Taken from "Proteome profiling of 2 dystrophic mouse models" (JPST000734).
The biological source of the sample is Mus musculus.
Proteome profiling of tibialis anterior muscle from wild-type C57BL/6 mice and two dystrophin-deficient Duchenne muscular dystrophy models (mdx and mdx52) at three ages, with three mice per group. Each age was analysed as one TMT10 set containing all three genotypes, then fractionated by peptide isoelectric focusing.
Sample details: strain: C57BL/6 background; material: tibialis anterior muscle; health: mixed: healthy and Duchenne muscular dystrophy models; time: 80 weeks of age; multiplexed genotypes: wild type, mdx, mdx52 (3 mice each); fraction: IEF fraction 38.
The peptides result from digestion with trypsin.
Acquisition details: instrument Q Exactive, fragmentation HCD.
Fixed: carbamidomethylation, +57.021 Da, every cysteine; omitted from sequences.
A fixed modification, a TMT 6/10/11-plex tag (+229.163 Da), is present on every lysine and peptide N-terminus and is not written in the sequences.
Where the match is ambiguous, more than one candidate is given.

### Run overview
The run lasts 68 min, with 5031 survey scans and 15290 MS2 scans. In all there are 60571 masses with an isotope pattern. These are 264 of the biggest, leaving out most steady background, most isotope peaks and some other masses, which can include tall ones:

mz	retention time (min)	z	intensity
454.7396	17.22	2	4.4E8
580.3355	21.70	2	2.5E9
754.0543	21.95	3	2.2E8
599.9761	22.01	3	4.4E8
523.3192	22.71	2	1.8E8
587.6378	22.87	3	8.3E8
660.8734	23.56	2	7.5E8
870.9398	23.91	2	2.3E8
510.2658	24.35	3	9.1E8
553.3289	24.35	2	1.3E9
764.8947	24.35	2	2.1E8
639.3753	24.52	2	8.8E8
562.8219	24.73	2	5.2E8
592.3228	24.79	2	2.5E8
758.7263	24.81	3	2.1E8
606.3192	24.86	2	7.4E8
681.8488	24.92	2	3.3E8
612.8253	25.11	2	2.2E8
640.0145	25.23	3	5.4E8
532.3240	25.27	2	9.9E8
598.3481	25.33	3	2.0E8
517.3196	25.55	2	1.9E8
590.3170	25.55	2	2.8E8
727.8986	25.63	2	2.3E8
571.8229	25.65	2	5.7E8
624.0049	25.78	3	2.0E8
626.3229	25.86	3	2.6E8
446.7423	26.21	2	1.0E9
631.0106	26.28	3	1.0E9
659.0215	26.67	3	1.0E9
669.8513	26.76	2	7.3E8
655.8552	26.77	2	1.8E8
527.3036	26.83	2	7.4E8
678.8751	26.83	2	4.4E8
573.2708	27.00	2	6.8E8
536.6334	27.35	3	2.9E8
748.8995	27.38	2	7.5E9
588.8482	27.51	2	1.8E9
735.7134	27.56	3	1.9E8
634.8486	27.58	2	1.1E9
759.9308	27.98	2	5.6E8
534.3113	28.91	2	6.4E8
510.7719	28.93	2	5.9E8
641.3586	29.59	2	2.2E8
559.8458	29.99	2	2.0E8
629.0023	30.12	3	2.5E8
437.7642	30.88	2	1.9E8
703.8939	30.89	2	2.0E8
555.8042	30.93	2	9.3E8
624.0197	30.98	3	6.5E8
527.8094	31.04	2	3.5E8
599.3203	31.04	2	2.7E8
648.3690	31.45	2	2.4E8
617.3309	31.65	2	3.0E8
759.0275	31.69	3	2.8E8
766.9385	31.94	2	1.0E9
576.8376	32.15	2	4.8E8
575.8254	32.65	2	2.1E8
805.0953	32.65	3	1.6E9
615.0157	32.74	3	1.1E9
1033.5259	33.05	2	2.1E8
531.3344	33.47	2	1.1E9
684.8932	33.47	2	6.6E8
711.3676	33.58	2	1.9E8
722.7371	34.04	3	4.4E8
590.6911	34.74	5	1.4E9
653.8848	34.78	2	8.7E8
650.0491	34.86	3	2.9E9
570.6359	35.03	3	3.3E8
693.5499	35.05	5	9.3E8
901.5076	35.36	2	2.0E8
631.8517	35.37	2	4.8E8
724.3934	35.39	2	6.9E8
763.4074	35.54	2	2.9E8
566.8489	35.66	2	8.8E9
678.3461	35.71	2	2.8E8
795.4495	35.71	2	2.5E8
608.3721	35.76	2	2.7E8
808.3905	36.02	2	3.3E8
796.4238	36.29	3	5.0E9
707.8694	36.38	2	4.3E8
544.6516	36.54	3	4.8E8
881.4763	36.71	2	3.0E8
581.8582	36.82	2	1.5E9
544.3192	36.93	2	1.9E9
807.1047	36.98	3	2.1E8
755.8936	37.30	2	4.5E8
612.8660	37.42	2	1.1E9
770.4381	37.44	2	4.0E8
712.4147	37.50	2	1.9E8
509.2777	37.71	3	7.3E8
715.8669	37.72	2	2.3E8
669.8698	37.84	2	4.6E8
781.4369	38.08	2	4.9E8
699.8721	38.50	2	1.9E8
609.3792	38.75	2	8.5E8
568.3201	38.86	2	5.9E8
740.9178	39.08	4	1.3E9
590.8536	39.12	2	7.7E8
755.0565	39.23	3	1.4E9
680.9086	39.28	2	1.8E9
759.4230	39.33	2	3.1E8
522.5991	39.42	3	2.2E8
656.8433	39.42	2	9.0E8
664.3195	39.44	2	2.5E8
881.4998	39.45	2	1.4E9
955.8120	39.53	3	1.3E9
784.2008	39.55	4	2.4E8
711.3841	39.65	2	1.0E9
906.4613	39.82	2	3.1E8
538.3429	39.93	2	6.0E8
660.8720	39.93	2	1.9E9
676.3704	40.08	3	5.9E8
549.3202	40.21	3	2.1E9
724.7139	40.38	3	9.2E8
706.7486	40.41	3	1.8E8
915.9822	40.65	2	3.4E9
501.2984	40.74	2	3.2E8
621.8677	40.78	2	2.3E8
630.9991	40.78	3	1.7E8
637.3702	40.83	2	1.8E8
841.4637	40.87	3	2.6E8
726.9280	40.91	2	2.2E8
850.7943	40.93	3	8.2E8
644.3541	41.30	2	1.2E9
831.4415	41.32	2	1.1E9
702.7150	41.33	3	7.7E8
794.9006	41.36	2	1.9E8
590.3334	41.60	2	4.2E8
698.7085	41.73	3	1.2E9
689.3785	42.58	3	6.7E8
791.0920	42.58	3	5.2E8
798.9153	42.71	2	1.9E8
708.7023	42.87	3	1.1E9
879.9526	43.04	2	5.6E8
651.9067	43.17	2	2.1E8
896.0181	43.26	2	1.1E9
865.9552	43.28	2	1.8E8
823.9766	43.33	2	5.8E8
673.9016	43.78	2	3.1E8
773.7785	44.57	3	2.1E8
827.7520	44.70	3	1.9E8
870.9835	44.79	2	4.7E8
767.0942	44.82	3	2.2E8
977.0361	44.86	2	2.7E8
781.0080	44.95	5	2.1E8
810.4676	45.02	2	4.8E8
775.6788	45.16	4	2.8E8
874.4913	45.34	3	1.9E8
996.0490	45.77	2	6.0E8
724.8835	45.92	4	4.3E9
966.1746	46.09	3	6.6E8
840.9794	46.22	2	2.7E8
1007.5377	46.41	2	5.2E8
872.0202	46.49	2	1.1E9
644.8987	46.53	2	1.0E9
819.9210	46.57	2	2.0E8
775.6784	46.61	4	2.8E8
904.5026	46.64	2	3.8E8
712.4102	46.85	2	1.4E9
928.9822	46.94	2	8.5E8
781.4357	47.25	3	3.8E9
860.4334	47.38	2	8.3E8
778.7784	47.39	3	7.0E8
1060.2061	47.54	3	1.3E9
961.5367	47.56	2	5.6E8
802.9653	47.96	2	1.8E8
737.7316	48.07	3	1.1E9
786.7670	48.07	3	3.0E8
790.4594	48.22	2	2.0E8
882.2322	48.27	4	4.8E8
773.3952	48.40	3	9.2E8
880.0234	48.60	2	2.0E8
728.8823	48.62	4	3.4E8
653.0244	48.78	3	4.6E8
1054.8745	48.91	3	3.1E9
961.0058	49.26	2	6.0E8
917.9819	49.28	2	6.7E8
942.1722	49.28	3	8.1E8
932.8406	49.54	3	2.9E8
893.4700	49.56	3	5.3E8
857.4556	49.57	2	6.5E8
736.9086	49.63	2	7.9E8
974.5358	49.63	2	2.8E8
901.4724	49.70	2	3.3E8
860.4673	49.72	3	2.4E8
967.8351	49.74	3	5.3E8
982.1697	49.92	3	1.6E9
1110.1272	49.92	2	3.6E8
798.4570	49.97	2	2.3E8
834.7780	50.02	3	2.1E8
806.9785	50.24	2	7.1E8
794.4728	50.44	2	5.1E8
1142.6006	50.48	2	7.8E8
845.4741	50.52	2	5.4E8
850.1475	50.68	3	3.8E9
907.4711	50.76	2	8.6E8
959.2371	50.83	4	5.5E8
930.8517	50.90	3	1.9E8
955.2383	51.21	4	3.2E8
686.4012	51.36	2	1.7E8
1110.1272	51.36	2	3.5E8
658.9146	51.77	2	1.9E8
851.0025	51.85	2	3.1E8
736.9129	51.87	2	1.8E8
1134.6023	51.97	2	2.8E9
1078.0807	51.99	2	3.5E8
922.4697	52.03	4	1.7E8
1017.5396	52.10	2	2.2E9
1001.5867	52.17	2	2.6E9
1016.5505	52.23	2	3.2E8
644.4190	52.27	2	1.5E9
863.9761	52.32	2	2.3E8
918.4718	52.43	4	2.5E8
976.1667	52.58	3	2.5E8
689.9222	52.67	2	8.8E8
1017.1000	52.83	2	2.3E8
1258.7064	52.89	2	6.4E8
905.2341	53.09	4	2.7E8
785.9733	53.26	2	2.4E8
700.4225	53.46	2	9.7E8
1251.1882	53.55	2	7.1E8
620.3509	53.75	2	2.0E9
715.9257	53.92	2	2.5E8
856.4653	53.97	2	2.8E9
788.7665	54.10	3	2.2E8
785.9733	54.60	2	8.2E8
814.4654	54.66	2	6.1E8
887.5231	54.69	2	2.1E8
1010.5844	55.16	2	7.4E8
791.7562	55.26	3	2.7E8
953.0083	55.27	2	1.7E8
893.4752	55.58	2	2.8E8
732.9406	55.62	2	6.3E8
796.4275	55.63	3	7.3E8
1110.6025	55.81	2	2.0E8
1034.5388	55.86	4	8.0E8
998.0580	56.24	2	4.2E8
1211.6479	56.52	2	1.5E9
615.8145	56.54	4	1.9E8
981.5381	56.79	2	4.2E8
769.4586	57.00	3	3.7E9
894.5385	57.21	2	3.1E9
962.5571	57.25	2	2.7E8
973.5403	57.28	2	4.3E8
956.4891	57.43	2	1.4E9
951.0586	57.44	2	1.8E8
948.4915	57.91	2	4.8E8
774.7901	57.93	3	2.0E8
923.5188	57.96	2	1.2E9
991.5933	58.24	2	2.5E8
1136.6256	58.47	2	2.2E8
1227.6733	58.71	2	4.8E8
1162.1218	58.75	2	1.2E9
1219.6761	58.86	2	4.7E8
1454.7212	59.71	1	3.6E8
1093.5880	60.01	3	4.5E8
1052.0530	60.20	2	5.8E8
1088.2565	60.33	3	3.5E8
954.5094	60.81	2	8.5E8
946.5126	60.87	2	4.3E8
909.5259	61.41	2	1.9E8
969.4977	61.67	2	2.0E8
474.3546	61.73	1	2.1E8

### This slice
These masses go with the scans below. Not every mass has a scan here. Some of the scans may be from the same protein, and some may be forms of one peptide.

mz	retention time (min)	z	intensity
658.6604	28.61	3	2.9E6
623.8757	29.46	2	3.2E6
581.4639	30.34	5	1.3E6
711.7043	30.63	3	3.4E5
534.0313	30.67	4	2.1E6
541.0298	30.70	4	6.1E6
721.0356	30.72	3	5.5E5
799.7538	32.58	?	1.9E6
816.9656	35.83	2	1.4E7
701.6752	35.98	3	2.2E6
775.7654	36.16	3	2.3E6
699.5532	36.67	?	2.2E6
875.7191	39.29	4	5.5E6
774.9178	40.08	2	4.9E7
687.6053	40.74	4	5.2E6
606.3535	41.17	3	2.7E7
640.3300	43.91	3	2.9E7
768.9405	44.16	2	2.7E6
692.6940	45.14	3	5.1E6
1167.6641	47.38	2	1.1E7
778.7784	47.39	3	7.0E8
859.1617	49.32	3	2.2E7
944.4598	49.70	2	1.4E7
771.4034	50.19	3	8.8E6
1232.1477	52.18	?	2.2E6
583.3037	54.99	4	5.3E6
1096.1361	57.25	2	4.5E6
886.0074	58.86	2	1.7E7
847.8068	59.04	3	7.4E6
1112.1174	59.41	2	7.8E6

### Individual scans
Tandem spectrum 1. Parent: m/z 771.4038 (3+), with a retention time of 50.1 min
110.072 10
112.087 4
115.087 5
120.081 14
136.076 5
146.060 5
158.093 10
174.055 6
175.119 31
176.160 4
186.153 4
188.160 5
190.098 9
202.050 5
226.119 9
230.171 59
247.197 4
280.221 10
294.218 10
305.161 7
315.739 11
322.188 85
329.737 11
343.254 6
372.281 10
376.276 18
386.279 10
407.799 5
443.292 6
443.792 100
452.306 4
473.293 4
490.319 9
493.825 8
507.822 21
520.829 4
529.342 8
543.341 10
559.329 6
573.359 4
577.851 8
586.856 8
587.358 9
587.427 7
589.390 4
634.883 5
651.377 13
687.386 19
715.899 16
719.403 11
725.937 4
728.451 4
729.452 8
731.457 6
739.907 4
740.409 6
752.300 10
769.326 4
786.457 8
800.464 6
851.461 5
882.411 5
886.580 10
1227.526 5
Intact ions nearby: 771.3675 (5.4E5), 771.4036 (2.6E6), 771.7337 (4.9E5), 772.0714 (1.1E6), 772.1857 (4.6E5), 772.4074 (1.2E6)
Ranking:
1. KALDQASEEIW[+31.9898]NDFR [good, 85%]
Fragment assignments: y1 = 175.119, y2 = 322.188, y5 = 769.326, y6 = 882.411, y9 = 1227.526, b1 = 587.427, b1²⁺ = 294.218, b2²⁺ = 329.737, b3²⁺ = 386.279, b4 = 886.580, b4²⁺ = 443.792, b5²⁺ = 507.822, b6²⁺ = 543.341, b7²⁺ = 586.856, b8²⁺ = 651.377, b9²⁺ = 715.899, y1-NH3 = 158.093, y2-NH3 = 305.161, y5-NH3 = 752.300, b7-H2O²⁺ = 577.851, imm. R-NH3 = 112.087, imm. F = 120.081, tag ion = 230.171, b7²⁺ M+1 = 587.358

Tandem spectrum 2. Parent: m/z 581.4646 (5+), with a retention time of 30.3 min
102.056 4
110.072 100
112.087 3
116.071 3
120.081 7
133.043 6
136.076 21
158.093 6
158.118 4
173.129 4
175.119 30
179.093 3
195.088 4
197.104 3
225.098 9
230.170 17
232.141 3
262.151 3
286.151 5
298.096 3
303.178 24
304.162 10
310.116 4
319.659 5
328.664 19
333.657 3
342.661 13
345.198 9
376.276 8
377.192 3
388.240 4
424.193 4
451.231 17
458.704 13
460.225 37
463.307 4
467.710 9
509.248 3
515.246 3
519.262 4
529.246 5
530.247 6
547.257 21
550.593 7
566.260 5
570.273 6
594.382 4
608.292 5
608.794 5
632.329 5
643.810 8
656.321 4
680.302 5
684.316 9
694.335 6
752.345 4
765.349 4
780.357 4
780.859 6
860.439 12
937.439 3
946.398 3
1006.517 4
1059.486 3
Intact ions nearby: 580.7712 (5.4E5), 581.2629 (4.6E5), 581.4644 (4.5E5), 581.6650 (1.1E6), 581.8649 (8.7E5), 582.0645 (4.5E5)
Ranking: none found

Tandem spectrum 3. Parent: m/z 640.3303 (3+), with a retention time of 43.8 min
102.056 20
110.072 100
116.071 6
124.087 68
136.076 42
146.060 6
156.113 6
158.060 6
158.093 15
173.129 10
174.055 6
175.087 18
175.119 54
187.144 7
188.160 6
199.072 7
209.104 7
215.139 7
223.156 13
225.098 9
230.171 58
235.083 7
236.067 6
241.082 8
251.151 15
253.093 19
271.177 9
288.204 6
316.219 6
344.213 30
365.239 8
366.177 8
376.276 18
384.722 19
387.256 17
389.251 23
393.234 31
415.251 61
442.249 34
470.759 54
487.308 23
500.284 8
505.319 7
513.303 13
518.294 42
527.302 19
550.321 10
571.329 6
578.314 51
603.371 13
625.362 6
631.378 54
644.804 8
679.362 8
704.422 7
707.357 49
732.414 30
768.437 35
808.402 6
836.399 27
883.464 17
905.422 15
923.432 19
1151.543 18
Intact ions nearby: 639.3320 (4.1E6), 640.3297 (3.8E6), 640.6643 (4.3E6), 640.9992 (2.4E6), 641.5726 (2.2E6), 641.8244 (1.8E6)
Ranking:
1. NAYEESLDHLETLR [firm, 99%]
Fragment assignments: y1 = 175.119, y2 = 288.204, y3 = 389.251, y4 = 518.294, y5 = 631.378, y6 = 768.437, y6²⁺ = 384.722, y7 = 883.464, b1 = 344.213, b2 = 415.251, b3 = 578.314, b4 = 707.357, b5 = 836.399, b6 = 923.432, b8 = 1151.543, b9²⁺ = 644.804, y1-NH3 = 158.093, y2-NH3 = 271.177, y4-H2O = 500.284, b6-H2O = 905.422, a1 = 316.219, a2 = 387.256, a3 = 550.321, a4 = 679.362, a5 = 808.402, int TL-CO = 187.144, int TL = 215.139, int HL-CO = 223.156, int DH-CO = 225.098, int HL = 251.151, int DH = 253.093, int LDH = 366.177, imm. E = 102.056, imm. H = 110.072, imm. Y = 136.076, tag ion = 230.171

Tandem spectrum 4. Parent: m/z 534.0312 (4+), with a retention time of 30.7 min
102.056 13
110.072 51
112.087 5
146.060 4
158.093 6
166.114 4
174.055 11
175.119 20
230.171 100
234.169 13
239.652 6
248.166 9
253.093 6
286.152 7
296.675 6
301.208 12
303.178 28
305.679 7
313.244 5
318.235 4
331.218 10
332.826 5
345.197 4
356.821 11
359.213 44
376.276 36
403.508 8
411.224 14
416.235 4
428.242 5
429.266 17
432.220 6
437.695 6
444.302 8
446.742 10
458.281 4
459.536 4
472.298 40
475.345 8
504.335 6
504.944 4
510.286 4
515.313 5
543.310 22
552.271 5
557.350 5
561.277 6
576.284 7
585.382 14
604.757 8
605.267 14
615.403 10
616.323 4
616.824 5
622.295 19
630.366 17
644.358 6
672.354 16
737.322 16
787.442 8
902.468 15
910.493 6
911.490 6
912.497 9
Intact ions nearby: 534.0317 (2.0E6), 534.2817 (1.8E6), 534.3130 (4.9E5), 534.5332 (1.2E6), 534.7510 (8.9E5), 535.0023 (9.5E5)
Ranking:
1. EILSDDKHDW[+3.9949]EQR [good, 90%]
Fragment assignments: y1 = 175.119, y2 = 303.178, y3 = 432.220, y4 = 622.295, y5 = 737.322, y6²⁺ = 437.695, y7²⁺ = 616.323, b1 = 359.213, b2 = 472.298, b3 = 585.382, b5 = 787.442, b6 = 902.468, b7²⁺ = 630.366, y1-NH3 = 158.093, y2-NH3 = 286.152, y4-NH3 = 605.267, a1 = 331.218, a2 = 444.302, int HD = 253.093, imm. E = 102.056, imm. H = 110.072, imm. R-NH3 = 112.087, tag ion = 230.171, y7²⁺ M+1 = 616.824

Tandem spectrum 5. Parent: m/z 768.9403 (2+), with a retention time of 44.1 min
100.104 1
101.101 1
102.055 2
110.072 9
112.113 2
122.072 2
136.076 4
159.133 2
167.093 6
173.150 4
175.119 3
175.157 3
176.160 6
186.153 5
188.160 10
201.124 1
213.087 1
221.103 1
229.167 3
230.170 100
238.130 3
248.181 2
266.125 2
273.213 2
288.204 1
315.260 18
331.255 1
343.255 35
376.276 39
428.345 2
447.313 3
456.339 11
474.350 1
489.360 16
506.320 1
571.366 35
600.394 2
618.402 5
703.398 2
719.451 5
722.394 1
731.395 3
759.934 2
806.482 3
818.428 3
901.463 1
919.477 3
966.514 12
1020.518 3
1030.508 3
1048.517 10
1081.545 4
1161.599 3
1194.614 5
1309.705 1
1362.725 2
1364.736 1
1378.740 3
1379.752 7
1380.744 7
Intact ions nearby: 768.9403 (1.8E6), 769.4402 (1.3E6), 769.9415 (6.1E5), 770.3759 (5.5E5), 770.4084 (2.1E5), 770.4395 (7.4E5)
Ranking:
1. LLDCSTEIK [firm, 99%]
Fragment assignments: y1 = 376.276, y2 = 489.360, y3 = 618.402, y4 = 719.451, y5 = 806.482, y6 = 966.514, y7 = 1081.545, y8 = 1194.614, b1 = 343.255, b2 = 456.339, b3 = 571.366, b4 = 731.395, b5 = 818.428, b6 = 919.477, b7 = 1048.517, b8 = 1161.599, y3-H2O = 600.394, b6-H2O = 901.463, b7-H2O = 1030.508, a1 = 315.260, a2 = 428.345, a4 = 703.398, a7 = 1020.518, precursor-H2O²⁺ = 759.934, imm. E = 102.055, tag ion = 230.170

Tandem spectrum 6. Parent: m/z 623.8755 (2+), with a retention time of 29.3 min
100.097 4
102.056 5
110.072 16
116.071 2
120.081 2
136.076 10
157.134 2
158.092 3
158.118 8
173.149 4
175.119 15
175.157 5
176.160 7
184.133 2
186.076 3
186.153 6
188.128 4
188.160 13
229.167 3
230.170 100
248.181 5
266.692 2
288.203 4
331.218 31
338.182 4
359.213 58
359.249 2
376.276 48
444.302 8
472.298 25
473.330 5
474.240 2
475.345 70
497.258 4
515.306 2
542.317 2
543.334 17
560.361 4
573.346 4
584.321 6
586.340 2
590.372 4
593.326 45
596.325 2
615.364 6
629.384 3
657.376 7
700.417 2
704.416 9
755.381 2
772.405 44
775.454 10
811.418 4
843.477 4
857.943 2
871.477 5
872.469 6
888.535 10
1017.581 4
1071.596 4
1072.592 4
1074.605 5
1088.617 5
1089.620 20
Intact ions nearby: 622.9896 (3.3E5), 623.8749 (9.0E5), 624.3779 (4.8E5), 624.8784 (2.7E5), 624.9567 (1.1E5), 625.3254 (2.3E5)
Ranking:
1. ELANDVK [firm, 99%]
Fragment assignments: y1 = 376.276, y2 = 475.345, y3 = 590.372, y4 = 704.416, y5 = 775.454, y6 = 888.535, b1 = 359.213, b2 = 472.298, b3 = 543.334, b4 = 657.376, b5 = 772.405, b6 = 871.477, y1-NH3 = 359.249, y3-NH3 = 573.346, b5-NH3 = 755.381, a1 = 331.218, a2 = 444.302, a4 = 629.384, a6 = 843.477, precursor-NH3²⁺ = 615.364, imm. E = 102.056, tag ion = 230.170

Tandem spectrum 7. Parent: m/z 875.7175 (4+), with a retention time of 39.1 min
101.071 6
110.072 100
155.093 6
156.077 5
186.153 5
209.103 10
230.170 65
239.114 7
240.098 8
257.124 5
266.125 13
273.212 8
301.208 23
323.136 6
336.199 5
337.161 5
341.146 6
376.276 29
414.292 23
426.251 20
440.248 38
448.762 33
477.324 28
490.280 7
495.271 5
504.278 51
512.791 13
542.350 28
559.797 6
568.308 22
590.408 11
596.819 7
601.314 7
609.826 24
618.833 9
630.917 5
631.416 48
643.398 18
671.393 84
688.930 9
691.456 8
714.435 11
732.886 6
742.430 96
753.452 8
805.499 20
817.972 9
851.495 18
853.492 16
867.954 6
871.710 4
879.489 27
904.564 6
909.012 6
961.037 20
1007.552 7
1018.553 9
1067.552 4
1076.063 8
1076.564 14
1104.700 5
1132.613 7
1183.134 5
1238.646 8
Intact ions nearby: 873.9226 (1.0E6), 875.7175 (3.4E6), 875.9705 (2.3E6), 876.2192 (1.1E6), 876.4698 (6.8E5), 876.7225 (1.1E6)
Ranking:
1. ALQEAHQQTLDDSQAEEDKVNTLTK [fair, 75%]
Fragment assignments: y1 = 376.276, y2 = 477.324, y3 = 590.408, y4 = 691.456, y5 = 805.499, y6 = 904.564, y7²⁺ = 631.416, y8²⁺ = 688.930, y9²⁺ = 753.452, y10²⁺ = 817.972, y11²⁺ = 853.492, y13²⁺ = 961.037, y14²⁺ = 1018.553, y15²⁺ = 1076.063, y16²⁺ = 1132.613, y17²⁺ = 1183.134, b1 = 301.208, b2 = 414.292, b3 = 542.350, b4 = 671.393, b5 = 742.430, b6 = 879.489, b6²⁺ = 440.248, b7 = 1007.552, b7²⁺ = 504.278, b8²⁺ = 568.308, b9²⁺ = 618.833, b11²⁺ = 732.886, y12-NH3²⁺ = 909.012, y15-NH3²⁺ = 1067.552, y18-NH3²⁺ = 1238.646, b7-H2O²⁺ = 495.271, b8-NH3²⁺ = 559.797, b9-H2O²⁺ = 609.826, a1 = 273.212, a4 = 643.398, a5 = 714.435, a6 = 851.495, int AH = 209.103, int QQ = 257.124, int HQ = 266.125, int AHQ = 337.161, imm. Q = 101.071, imm. H = 110.072, tag ion = 230.170, y15²⁺ M+1 = 1076.564

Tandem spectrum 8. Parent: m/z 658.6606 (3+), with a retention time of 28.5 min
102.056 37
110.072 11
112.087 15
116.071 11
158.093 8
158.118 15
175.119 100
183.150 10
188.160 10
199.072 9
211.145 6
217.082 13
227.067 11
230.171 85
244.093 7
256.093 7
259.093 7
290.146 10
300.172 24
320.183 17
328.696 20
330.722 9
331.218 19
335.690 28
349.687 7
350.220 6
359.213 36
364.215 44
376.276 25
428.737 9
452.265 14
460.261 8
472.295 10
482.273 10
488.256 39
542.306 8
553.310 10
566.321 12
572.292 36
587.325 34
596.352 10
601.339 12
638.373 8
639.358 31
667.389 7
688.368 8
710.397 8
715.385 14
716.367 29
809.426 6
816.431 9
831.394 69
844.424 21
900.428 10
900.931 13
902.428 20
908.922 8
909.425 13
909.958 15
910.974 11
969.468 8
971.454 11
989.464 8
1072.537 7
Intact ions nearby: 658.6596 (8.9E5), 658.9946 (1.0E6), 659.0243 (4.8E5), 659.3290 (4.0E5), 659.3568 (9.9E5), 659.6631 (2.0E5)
Ranking:
1. EEVEDASEEAPLRDR [firm, 99%]
Fragment assignments: y1 = 175.119, y2 = 290.146, y5²⁺ = 328.696, y6²⁺ = 364.215, y7²⁺ = 428.737, y9 = 1072.537, y10²⁺ = 572.292, b1 = 359.213, b2 = 488.256, b3 = 587.325, b4 = 716.367, b5 = 831.394, b6 = 902.428, b7 = 989.464, b14²⁺ = 900.428, y1-NH3 = 158.093, y4-NH3 = 542.306, y5-H2O = 638.373, y5-NH3 = 639.358, y5-NH3²⁺ = 320.183, y6-NH3 = 710.397, b7-H2O = 971.454, a1 = 331.218, a2 = 460.261, a4 = 688.368, int PL-CO = 183.150, int SE-H2O = 199.072, int PL = 211.145, int SE = 217.082, int EE = 259.093, int PLRD = 482.273, imm. E = 102.056, imm. R-NH3 = 112.087, tag ion = 230.171, b14²⁺ M+1 = 900.931

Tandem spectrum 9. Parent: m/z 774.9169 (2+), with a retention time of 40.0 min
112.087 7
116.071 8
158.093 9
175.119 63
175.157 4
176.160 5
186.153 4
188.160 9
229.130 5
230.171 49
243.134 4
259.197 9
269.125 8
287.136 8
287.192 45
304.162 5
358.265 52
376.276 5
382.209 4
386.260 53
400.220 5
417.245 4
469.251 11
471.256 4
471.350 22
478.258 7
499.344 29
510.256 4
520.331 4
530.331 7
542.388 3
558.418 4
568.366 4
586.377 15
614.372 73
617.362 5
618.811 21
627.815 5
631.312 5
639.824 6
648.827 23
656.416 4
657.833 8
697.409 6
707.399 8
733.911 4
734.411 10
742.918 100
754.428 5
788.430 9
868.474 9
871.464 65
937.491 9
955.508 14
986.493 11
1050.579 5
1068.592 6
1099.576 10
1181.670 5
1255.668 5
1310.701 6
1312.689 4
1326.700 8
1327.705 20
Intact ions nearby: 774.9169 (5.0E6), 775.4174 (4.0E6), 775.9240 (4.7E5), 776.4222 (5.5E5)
Ranking:
1. GVIDM[+15.9949]GNSLIER [firm, 99%]
Fragment assignments: y1 = 175.119, y2 = 304.162, y3 = 417.245, y4 = 530.331, y5 = 617.362, y7 = 788.430, b1 = 287.192, b2 = 386.260, b3 = 499.344, b4 = 614.372, y1-NH3 = 158.093, y2-NH3 = 287.136, y3-NH3 = 400.220, y8-CH4SO = 871.464, y9-CH4SO = 986.493, y10-CH4SO = 1099.576, b5-CH4SO = 697.409, b6-CH4SO = 754.428, b7-CH4SO = 868.474, b8-CH4SO = 955.508, b9-CH4SO = 1068.592, b10-CH4SO = 1181.670, a1 = 259.197, a2 = 358.265, a3 = 471.350, a4 = 586.377, precursor-CH4SO²⁺ = 742.918, int IE = 243.134, imm. R-NH3 = 112.087, tag ion = 230.171

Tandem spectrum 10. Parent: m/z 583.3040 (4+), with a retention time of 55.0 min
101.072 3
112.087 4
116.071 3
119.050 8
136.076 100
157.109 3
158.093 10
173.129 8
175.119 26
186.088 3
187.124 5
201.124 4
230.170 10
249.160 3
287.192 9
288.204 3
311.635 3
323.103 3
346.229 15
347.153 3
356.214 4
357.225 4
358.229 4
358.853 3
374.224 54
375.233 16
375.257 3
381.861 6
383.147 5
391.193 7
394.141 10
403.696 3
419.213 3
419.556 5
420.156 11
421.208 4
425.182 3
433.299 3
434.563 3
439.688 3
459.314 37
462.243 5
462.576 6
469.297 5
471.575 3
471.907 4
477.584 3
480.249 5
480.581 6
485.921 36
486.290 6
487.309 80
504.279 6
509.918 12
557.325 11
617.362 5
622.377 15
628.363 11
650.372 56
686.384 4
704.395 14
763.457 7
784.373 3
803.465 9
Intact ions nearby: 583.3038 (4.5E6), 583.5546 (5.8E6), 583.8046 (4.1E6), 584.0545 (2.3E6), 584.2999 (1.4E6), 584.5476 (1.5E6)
Ranking:
1. GSIYLAGQNLQDVSLESLR plus a calcium ion in place of two protons (+37.947 Da), site not determined [good, 90%]
Fragment assignments: y1 = 175.119, y2 = 288.204, y3 = 375.233, y4 = 504.279, y5 = 617.362, y6 = 704.395, y7 = 803.465, y14²⁺ = 784.373, b1 = 287.192, b2 = 374.224, b3 = 487.309, b4 = 650.372, b5 = 763.457, y1-H2O = 157.109, y1-NH3 = 158.093, y3-H2O = 357.225, y6-H2O = 686.384, b2-H2O = 356.214, b3-H2O = 469.297, a2 = 346.229, a3 = 459.314, a4 = 622.377, int SI-CO = 173.129, int GQ = 186.088, int SI = 201.124, imm. Q = 101.072, imm. R-NH3 = 112.087, imm. Y = 136.076, tag ion = 230.170

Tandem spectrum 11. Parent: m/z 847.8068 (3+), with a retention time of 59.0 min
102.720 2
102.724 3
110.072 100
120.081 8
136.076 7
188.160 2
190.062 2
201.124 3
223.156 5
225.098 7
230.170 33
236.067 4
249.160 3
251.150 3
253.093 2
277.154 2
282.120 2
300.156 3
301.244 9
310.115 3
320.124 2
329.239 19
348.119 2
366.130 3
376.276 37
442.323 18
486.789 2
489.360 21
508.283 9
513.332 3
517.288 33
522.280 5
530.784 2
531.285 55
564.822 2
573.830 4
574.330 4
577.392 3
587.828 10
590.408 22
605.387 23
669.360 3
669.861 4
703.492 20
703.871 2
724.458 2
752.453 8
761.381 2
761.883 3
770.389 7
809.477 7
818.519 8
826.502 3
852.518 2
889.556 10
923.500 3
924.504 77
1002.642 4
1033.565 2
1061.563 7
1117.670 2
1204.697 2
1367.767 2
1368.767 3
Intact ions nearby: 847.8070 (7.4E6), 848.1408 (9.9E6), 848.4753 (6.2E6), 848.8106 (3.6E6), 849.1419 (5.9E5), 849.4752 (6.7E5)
Ranking:
1. VLYFGDHIYSDLADLTLK [firm, 99%]
Fragment assignments: y1 = 376.276, y2 = 489.360, y3 = 590.408, y4 = 703.492, y5 = 818.519, y6 = 889.556, y7 = 1002.642, y8 = 1117.670, y9 = 1204.697, y10 = 1367.767, b1 = 329.239, b2 = 442.323, b3 = 605.387, b4 = 752.453, b5 = 809.477, b6 = 924.504, b7 = 1061.563, b7²⁺ = 531.285, b8²⁺ = 587.828, b9²⁺ = 669.360, b11²⁺ = 770.389, b7-H2O²⁺ = 522.280, b10-H2O²⁺ = 703.871, b11-H2O²⁺ = 761.381, a1 = 301.244, a3 = 577.392, a4 = 724.458, a7 = 1033.565, int HI-CO = 223.156, int DH-CO = 225.098, int LY-CO = 249.160, int HI = 251.150, int DH = 253.093, int LY = 277.154, int DLA = 300.156, int GDH = 310.115, int FGD = 320.124, int YSD-H2O = 348.119, int YSD = 366.130, imm. H = 110.072, imm. F = 120.081, imm. Y = 136.076, tag ion = 230.170, b9²⁺ M+1 = 669.861, b11-H2O²⁺ M+1 = 761.883, y10 M+1 = 1368.767

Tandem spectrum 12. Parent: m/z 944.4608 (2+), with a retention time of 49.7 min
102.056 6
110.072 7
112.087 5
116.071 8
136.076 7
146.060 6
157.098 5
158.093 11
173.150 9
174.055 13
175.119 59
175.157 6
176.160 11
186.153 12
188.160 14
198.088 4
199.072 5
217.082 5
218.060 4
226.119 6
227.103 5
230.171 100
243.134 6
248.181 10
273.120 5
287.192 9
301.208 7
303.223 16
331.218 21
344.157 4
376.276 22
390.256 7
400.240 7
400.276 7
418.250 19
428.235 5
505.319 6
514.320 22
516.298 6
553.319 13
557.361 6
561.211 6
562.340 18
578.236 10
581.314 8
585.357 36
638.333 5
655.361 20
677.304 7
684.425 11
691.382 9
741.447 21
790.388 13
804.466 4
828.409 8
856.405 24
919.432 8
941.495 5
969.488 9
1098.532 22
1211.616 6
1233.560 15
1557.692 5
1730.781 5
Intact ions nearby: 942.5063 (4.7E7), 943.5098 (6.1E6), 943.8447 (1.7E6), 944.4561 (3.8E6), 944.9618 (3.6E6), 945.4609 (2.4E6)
Ranking:
1. TSYGW[+31.9898]IEIVGCADR [good, 90%]
Fragment assignments: y1 = 175.119, y5 = 578.236, y6 = 677.304, y7 = 790.388, y8 = 919.432, y13 = 1557.692, b1 = 331.218, b2 = 418.250, b3 = 581.314, b4 = 638.333, b5 = 856.405, b6 = 969.488, b7 = 1098.532, b8 = 1211.616, y1-NH3 = 158.093, y2-NH3 = 273.120, y3-NH3 = 344.157, y5-NH3 = 561.211, y10-NH3 = 1233.560, b2-H2O = 400.240, a1 = 303.223, a2 = 390.256, a3 = 553.319, a5 = 828.409, a6 = 941.495, imm. E = 102.056, imm. R-NH3 = 112.087, imm. Y = 136.076, tag ion = 230.171

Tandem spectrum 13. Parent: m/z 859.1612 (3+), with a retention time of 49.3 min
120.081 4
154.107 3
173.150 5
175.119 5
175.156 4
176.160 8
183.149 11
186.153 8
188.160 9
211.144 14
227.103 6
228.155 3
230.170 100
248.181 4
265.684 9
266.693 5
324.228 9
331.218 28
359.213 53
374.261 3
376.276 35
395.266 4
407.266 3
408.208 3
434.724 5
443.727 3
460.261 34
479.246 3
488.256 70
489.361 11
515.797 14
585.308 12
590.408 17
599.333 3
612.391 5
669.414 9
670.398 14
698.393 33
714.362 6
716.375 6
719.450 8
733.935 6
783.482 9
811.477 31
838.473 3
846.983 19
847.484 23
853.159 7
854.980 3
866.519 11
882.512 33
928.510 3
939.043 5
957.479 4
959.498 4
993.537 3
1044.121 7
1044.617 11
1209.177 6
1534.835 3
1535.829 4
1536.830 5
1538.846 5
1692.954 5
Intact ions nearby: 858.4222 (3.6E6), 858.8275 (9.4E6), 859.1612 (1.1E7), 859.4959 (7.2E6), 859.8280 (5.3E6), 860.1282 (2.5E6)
Ranking:
1. EEPLLAPEENKFETLK isolated at M+1 [firm, 99%]
Fragment assignments: y1 = 376.276, y2 = 489.361, y3 = 590.408, y4 = 719.450, y5 = 866.519, y6²⁺ = 612.391, y7²⁺ = 669.414, y8²⁺ = 733.935, y10 = 1692.954, y10²⁺ = 846.983, y12²⁺ = 939.043, y14²⁺ = 1044.121, b1 = 359.213, b2 = 488.256, b3 = 585.308, b4 = 698.393, b5 = 811.477, b6 = 882.512, b11²⁺ = 854.980, b12²⁺ = 928.510, y10-NH3²⁺ = 838.473, a1 = 331.218, a2 = 460.261, a4 = 670.398, a5 = 783.482, precursor-NH3³⁺ = 853.159, int PL-CO = 183.149, int PL = 211.144, int EP = 227.103, int PLL = 324.228, int PLLA = 395.266, imm. F = 120.081, tag ion = 230.170, y10²⁺ M+1 = 847.484, y14²⁺ M+1 = 1044.617

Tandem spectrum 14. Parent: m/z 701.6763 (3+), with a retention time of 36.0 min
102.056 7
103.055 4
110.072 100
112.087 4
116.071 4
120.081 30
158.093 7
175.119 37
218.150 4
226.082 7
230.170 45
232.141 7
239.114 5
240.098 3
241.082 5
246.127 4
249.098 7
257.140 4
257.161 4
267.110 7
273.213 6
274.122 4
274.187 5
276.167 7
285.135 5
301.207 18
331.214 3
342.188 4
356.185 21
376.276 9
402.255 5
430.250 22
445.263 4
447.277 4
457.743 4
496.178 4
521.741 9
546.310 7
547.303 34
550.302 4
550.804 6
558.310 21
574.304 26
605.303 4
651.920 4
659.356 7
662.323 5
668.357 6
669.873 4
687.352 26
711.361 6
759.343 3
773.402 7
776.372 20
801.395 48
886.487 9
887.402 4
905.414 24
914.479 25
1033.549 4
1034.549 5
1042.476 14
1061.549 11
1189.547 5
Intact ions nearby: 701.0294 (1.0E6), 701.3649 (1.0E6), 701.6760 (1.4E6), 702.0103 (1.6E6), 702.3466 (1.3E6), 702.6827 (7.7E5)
Ranking:
1. AEQENLFHENDCIVR [firm, 99%]
Fragment assignments: y1 = 175.119, y2 = 274.187, y4 = 547.303, y6 = 776.372, y7 = 905.414, y8 = 1042.476, y8²⁺ = 521.741, y9 = 1189.547, b1 = 301.207, b2 = 430.250, b3 = 558.310, b4 = 687.352, b5 = 801.395, b6 = 914.479, b7 = 1061.549, y1-NH3 = 158.093, y2-NH3 = 257.161, y6-NH3 = 759.343, y7-H2O = 887.402, a1 = 273.213, a2 = 402.255, a4 = 659.356, a5 = 773.402, a6 = 886.487, a7 = 1033.549, int HE-CO = 239.114, int CI-CO = 246.127, int HE-H2O = 249.098, int FH-CO = 257.140, int HE = 267.110, int CI = 274.122, int FH = 285.135, int HEND = 496.178, imm. E = 102.056, imm. H = 110.072, imm. R-NH3 = 112.087, imm. F = 120.081, tag ion = 230.170, a7 M+1 = 1034.549

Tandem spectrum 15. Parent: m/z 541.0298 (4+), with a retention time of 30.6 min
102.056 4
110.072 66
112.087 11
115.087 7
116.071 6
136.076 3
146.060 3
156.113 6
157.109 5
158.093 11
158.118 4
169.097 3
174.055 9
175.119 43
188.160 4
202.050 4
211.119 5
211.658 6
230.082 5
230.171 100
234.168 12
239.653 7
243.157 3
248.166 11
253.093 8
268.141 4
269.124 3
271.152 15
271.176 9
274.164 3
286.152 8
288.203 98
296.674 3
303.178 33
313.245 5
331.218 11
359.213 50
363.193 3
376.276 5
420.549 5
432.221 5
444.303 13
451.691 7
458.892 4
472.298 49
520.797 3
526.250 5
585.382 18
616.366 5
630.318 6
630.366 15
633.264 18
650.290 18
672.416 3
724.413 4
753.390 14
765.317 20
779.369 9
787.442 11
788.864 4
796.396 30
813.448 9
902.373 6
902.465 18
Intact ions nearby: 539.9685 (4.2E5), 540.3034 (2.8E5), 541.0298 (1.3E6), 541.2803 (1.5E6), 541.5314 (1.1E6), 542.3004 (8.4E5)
Against scan 4, this peptide measures about 27.99 Da heavier. Shared peaks include that scan's b2, b3, b5, b6, b7²⁺, y1, y2 and y3. Shifted by that mass, divided by the ion's charge: that scan's y4 to 650.290, y5 to 765.317, y6²⁺ to 451.691, y7²⁺ to 630.318.
Ranking:
1. EILSDDKHDW[+31.9898]EQR [good, 90%]
Fragment assignments: y1 = 175.119, y2 = 303.178, y3 = 432.221, y4 = 650.290, y5 = 765.317, y6 = 902.373, y6²⁺ = 451.691, y7²⁺ = 630.318, y7³⁺ = 420.549, y8³⁺ = 458.892, y10²⁺ = 788.864, y10³⁺ = 526.250, b1 = 359.213, b2 = 472.298, b3 = 585.382, b4 = 672.416, b5 = 787.442, b6 = 902.465, b7²⁺ = 630.366, y1-H2O = 157.109, y1-NH3 = 158.093, y2-NH3 = 286.152, y4-NH3 = 633.264, a1 = 331.218, a2 = 444.303, int HD = 253.093, imm. E = 102.056, imm. H = 110.072, imm. R-NH3 = 112.087, tag ion = 230.171

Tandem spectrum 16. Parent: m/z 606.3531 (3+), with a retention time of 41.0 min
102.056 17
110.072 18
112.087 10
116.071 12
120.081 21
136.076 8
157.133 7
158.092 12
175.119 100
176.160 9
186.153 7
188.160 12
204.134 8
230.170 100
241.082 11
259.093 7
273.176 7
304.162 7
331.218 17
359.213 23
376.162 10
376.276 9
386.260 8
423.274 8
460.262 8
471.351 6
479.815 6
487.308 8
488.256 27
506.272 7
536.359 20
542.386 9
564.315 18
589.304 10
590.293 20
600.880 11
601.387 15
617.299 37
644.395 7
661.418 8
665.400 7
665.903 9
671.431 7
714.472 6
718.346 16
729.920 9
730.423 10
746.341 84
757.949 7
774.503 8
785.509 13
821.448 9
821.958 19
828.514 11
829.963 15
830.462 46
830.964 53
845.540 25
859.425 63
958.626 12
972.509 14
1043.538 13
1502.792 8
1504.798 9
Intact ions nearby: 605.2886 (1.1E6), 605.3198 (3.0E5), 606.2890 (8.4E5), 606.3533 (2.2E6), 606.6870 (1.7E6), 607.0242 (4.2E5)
Ranking:
1. EEEELIALKER [firm, 99%]
Fragment assignments: y1 = 175.119, y2 = 304.162, y3 = 661.418, y4 = 774.503, y5 = 845.540, y5²⁺ = 423.274, y6 = 958.626, y6²⁺ = 479.815, y7²⁺ = 536.359, y8²⁺ = 600.880, y9²⁺ = 665.400, y10²⁺ = 729.920, b1 = 359.213, b2 = 488.256, b3 = 617.299, b4 = 746.341, b5 = 859.425, b6 = 972.509, b7 = 1043.538, y1-NH3 = 158.092, y3-NH3 = 644.395, y5-NH3 = 828.514, a2 = 460.262, a3 = 589.304, a4 = 718.346, int EE-H2O = 241.082, int EE = 259.093, int LK = 471.351, int KE = 487.308, int ALK = 542.386, int ALKE = 671.431, imm. E = 102.056, imm. R-NH3 = 112.087, tag ion = 230.170, y8²⁺ M+1 = 601.387, y9²⁺ M+1 = 665.903, y10²⁺ M+1 = 730.423

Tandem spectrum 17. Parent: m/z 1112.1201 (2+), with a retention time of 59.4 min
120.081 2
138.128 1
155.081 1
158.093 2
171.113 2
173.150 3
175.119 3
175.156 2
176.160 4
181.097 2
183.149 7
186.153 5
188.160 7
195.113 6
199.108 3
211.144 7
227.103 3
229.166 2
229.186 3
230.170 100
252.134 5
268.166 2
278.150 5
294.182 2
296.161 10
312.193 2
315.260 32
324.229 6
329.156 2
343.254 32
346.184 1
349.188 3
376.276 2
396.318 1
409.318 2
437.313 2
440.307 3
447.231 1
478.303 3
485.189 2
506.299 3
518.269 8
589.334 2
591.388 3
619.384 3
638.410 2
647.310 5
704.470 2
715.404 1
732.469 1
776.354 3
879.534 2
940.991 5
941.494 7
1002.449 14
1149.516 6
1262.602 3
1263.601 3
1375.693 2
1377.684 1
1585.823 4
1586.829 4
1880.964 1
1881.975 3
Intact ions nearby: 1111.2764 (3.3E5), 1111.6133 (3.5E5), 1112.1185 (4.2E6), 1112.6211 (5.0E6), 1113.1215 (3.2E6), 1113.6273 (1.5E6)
Ranking:
1. LPPTPLLLFPEEEATNGR [firm, 99%]
Fragment assignments: y1 = 175.119, y3 = 346.184, y4 = 447.231, y5 = 518.269, y6 = 647.310, y7 = 776.354, y9 = 1002.449, y10 = 1149.516, y11 = 1262.602, y12 = 1375.693, y14 = 1585.823, y17 = 1880.964, y17²⁺ = 940.991, b1 = 343.254, b2 = 440.307, b4 = 638.410, y1-NH3 = 158.093, y3-NH3 = 329.156, a1 = 315.260, int PPT-H2O = 278.150, int TPL-H2O = 294.182, int PPT = 296.161, int TPL = 312.193, int PLL = 324.229, int PLLL = 437.313, int PEEE = 485.189, int PPTPL = 506.299, int PPTPLL = 619.384, imm. F = 120.081, tag ion = 230.170, y17²⁺ M+1 = 941.494, y11 M+1 = 1263.601, y14 M+1 = 1586.829

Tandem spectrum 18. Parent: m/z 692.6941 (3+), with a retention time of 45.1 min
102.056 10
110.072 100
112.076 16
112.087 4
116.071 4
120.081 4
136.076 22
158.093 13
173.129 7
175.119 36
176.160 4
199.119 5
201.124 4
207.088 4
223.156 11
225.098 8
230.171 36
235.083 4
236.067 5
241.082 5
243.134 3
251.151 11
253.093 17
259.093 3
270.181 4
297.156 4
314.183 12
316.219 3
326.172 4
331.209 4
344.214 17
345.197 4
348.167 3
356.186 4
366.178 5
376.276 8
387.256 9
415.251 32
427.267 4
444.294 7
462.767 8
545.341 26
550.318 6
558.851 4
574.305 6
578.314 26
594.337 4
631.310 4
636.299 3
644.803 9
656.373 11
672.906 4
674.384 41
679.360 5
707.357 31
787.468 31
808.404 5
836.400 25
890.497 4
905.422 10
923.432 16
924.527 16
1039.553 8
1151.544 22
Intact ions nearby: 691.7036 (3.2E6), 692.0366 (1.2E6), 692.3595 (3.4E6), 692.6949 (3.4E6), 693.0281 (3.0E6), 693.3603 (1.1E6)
Ranking:
1. NAYEESLDHLETLRR isolated at M+1 [good, 90%]
Fragment assignments: y1 = 175.119, b1 = 344.214, b2 = 415.251, b3 = 578.314, b4 = 707.357, b5 = 836.400, b6 = 923.432, b8 = 1151.544, b9²⁺ = 644.803, y1-NH3 = 158.093, b6-H2O = 905.422, a1 = 316.219, a2 = 387.256, a3 = 550.318, a4 = 679.360, a5 = 808.404, int SL-CO = 173.129, int SL = 201.124, int HL-CO = 223.156, int DH-CO = 225.098, int EE-H2O = 241.082, int LE = 243.134, int HL = 251.151, int DH = 253.093, int EE = 259.093, int LDH = 366.178, imm. E = 102.056, imm. H = 110.072, imm. R-NH3 = 112.087, imm. Y = 136.076, tag ion = 230.171

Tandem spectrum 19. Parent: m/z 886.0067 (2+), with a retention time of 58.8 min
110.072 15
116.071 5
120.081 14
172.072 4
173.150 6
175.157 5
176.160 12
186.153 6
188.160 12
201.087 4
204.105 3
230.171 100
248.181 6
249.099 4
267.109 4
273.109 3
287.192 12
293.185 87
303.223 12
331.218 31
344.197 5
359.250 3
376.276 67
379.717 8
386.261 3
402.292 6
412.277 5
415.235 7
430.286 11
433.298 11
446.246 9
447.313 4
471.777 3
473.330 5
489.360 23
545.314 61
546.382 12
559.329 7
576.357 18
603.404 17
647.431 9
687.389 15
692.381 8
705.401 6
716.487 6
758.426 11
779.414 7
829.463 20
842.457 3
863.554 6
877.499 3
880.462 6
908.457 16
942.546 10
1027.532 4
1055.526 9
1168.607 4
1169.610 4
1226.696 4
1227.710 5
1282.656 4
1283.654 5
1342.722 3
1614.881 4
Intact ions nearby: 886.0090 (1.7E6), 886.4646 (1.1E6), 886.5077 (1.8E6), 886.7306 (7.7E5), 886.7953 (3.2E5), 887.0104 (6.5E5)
Ranking:
1. TVDFSEFLNIK [firm, 99%]
Fragment assignments: y1 = 376.276, y2 = 489.360, y3 = 603.404, y4 = 716.487, y5 = 863.554, y8 = 1226.696, b1 = 331.218, b2 = 430.286, b3 = 545.314, b4 = 692.381, b5 = 779.414, b6 = 908.457, b7 = 1055.526, b8 = 1168.607, b9 = 1282.656, y1-NH3 = 359.250, b2-H2O = 412.277, a1 = 303.223, a2 = 402.292, a6 = 880.462, a7 = 1027.532, precursor-NH3²⁺ = 877.499, imm. F = 120.081, tag ion = 230.171, b8 M+1 = 1169.610, y8 M+1 = 1227.710, b9 M+1 = 1283.654

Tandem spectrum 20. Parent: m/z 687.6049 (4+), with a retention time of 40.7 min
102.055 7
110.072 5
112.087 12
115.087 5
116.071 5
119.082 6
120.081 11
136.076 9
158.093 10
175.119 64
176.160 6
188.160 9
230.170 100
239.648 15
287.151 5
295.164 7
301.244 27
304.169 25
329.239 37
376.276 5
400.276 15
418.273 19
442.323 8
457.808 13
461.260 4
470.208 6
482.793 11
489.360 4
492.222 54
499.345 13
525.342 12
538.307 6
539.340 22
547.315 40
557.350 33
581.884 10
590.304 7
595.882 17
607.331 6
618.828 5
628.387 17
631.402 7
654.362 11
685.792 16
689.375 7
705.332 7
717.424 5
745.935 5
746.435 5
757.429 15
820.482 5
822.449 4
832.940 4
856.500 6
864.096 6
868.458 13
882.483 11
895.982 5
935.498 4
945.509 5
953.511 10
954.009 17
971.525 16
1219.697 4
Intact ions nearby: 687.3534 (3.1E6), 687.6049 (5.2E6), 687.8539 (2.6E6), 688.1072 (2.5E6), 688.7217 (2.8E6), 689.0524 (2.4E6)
Ranking:
1. VIDKYLADGGSADTCDEFRR isolated at M+1 [firm, 99%]
Fragment assignments: y1 = 175.119, y3²⁺ = 239.648, y4 = 607.331, y4²⁺ = 304.169, y7²⁺ = 492.222, y12²⁺ = 685.792, b1 = 329.239, b2 = 442.323, b3 = 557.350, b4²⁺ = 457.808, b5²⁺ = 539.340, b6²⁺ = 595.882, b7²⁺ = 631.402, b9²⁺ = 717.424, b10²⁺ = 745.935, b13²⁺ = 882.483, y1-NH3 = 158.093, y3-NH3 = 461.260, y4-NH3 = 590.304, y4-H2O²⁺ = 295.164, y5-NH3 = 705.332, a1 = 301.244, imm. E = 102.055, imm. R-NH3 = 112.087, imm. F = 120.081, imm. Y = 136.076, tag ion = 230.170, b10²⁺ M+1 = 746.435

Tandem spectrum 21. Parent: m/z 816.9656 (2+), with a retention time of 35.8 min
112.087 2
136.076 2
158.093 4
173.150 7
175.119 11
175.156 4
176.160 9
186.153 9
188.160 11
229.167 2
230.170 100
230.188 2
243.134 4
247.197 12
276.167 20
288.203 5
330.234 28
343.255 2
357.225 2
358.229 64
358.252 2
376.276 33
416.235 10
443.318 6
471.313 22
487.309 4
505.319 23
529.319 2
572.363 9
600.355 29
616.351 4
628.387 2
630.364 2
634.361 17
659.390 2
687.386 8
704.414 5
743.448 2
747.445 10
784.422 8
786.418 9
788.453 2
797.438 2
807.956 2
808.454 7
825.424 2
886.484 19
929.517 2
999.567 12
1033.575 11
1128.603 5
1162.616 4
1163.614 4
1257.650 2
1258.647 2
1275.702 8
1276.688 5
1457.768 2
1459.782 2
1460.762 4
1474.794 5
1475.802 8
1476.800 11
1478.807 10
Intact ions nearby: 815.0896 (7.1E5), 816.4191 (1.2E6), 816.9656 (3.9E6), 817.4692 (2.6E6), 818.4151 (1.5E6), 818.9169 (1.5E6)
Ranking:
1. QLESQALEEK [firm, 99%]
Fragment assignments: y1 = 376.276, y2 = 505.319, y3 = 634.361, y4 = 747.445, y7 = 1033.575, y8 = 1162.616, y9 = 1275.702, b1 = 358.229, b2 = 471.313, b3 = 600.355, b4 = 687.386, b6 = 886.484, b7 = 999.567, b8 = 1128.603, b9 = 1257.650, y2-H2O = 487.309, y3-H2O = 616.351, y6-NH3 = 929.517, b5-H2O = 797.438, a1 = 330.234, a2 = 443.318, a3 = 572.363, a4 = 659.390, precursor-H2O²⁺ = 807.956, precursor-NH3²⁺ = 808.454, int LE = 243.134, tag ion = 230.170, y8 M+1 = 1163.614, b9 M+1 = 1258.647

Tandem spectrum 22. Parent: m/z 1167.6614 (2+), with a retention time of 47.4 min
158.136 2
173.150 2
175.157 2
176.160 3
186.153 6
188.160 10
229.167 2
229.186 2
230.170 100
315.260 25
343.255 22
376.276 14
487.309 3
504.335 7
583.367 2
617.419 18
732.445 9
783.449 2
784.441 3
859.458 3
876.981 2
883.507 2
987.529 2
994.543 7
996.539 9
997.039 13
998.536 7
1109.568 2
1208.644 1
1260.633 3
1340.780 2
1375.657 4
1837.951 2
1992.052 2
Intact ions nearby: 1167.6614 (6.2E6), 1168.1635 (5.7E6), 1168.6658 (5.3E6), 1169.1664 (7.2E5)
Ranking:
1. IPE[+14.0157]GEKVDFDDIQK [good, 85%]
Fragment assignments: y1 = 376.276, y2 = 504.335, y3 = 617.419, y4 = 732.445, y6 = 994.543, y7 = 1109.568, y8 = 1208.644, y9²⁺ = 783.449, y13²⁺ = 996.539, b1 = 343.255, b3 = 583.367, b8 = 1340.780, b11²⁺ = 859.458, y2-NH3 = 487.309, y13-H2O²⁺ = 987.529, a1 = 315.260, int PE[+14.0157]GEK = 784.441, int PE[+14.0157]GEKV = 883.507, tag ion = 230.170, y13²⁺ M+1 = 997.039

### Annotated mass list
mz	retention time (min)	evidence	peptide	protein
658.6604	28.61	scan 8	EEVEDASEEAPLRDR	a variant or close relative of Srl
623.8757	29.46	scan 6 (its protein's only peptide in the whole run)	ELANDVK	Qsox1 (rests on one peptide)
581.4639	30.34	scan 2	no label	-
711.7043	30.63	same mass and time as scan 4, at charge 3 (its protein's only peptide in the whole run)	EILSDDKHDW[+3.9949]EQR	Clasp1 (rests on one peptide)
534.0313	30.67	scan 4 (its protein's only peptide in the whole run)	EILSDDKHDW[+3.9949]EQR	Clasp1 (rests on one peptide)
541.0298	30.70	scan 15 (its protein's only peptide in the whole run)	EILSDDKHDW[+31.9898]EQR	Clasp1 (rests on one peptide)
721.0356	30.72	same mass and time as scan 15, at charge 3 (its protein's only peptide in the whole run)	EILSDDKHDW[+31.9898]EQR	Clasp1 (rests on one peptide)
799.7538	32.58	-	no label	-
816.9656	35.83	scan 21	QLESQALEEK	Metap2
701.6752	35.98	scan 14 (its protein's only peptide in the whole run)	AEQENLFHENDCIVR	Pard3 (rests on one peptide)
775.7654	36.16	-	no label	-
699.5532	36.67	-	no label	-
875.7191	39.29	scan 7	ALQEAHQQTLDDSQAEEDKVNTLTK (uncertain)	-
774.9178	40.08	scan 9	GVIDM[+15.9949]GNSLIER	Sptan1
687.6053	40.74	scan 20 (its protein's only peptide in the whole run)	VIDKYLADGGSADTCDEFRR isolated at M+1	Ankrd2 (rests on one peptide)
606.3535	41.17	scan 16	EEEELIALKER	Tnnt3
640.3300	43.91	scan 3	NAYEESLDHLETLR	Myh8
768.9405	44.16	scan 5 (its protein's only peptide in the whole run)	LLDCSTEIK	Usp25 (rests on one peptide)
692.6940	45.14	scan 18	NAYEESLDHLETLRR isolated at M+1	Myh8
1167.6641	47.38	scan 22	IPE[+14.0157]GEKVDFDDIQK	Tnnt3
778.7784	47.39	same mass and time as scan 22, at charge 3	IPE[+14.0157]GEKVDFDDIQK	Tnnt3
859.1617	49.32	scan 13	EEPLLAPEENKFETLK isolated at M+1	Ppp1r3a
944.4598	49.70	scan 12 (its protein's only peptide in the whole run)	TSYGW[+31.9898]IEIVGCADR	Gars1 (rests on one peptide)
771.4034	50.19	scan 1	KALDQASEEIW[+31.9898]NDFR	Metap2
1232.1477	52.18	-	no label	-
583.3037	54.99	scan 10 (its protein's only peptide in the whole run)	GSIYLAGQNLQDVSLESLR + a calcium ion in place of two protons (+37.947 Da) (site open)	Abcb7 (rests on one peptide)
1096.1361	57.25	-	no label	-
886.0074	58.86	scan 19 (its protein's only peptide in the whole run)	TVDFSEFLNIK	Itgb1bp2 (rests on one peptide)
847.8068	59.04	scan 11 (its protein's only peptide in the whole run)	VLYFGDHIYSDLADLTLK	Nt5dc3 (rests on one peptide)
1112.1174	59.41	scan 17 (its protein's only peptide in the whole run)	LPPTPLLLFPEEEATNGR	Aup1 (rests on one peptide)

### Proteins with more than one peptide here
- Scans 1 and 21: 2 peptides of Methionine aminopeptidase 2 (Metap2, O08663). These scans cover residues 70-79 and 156-170 of its 478 residues.
- Scans 3 and 18: 2 peptides of Myosin-8 (Myh8, P13542). These scans cover residues 1489-1503 of its 1937 residues.
- Scans 16 and 22: 2 peptides of Troponin T, fast skeletal muscle (Tnnt3, Q9QZ47). These scans cover residues 62-75 and 99-109 of its 272 residues.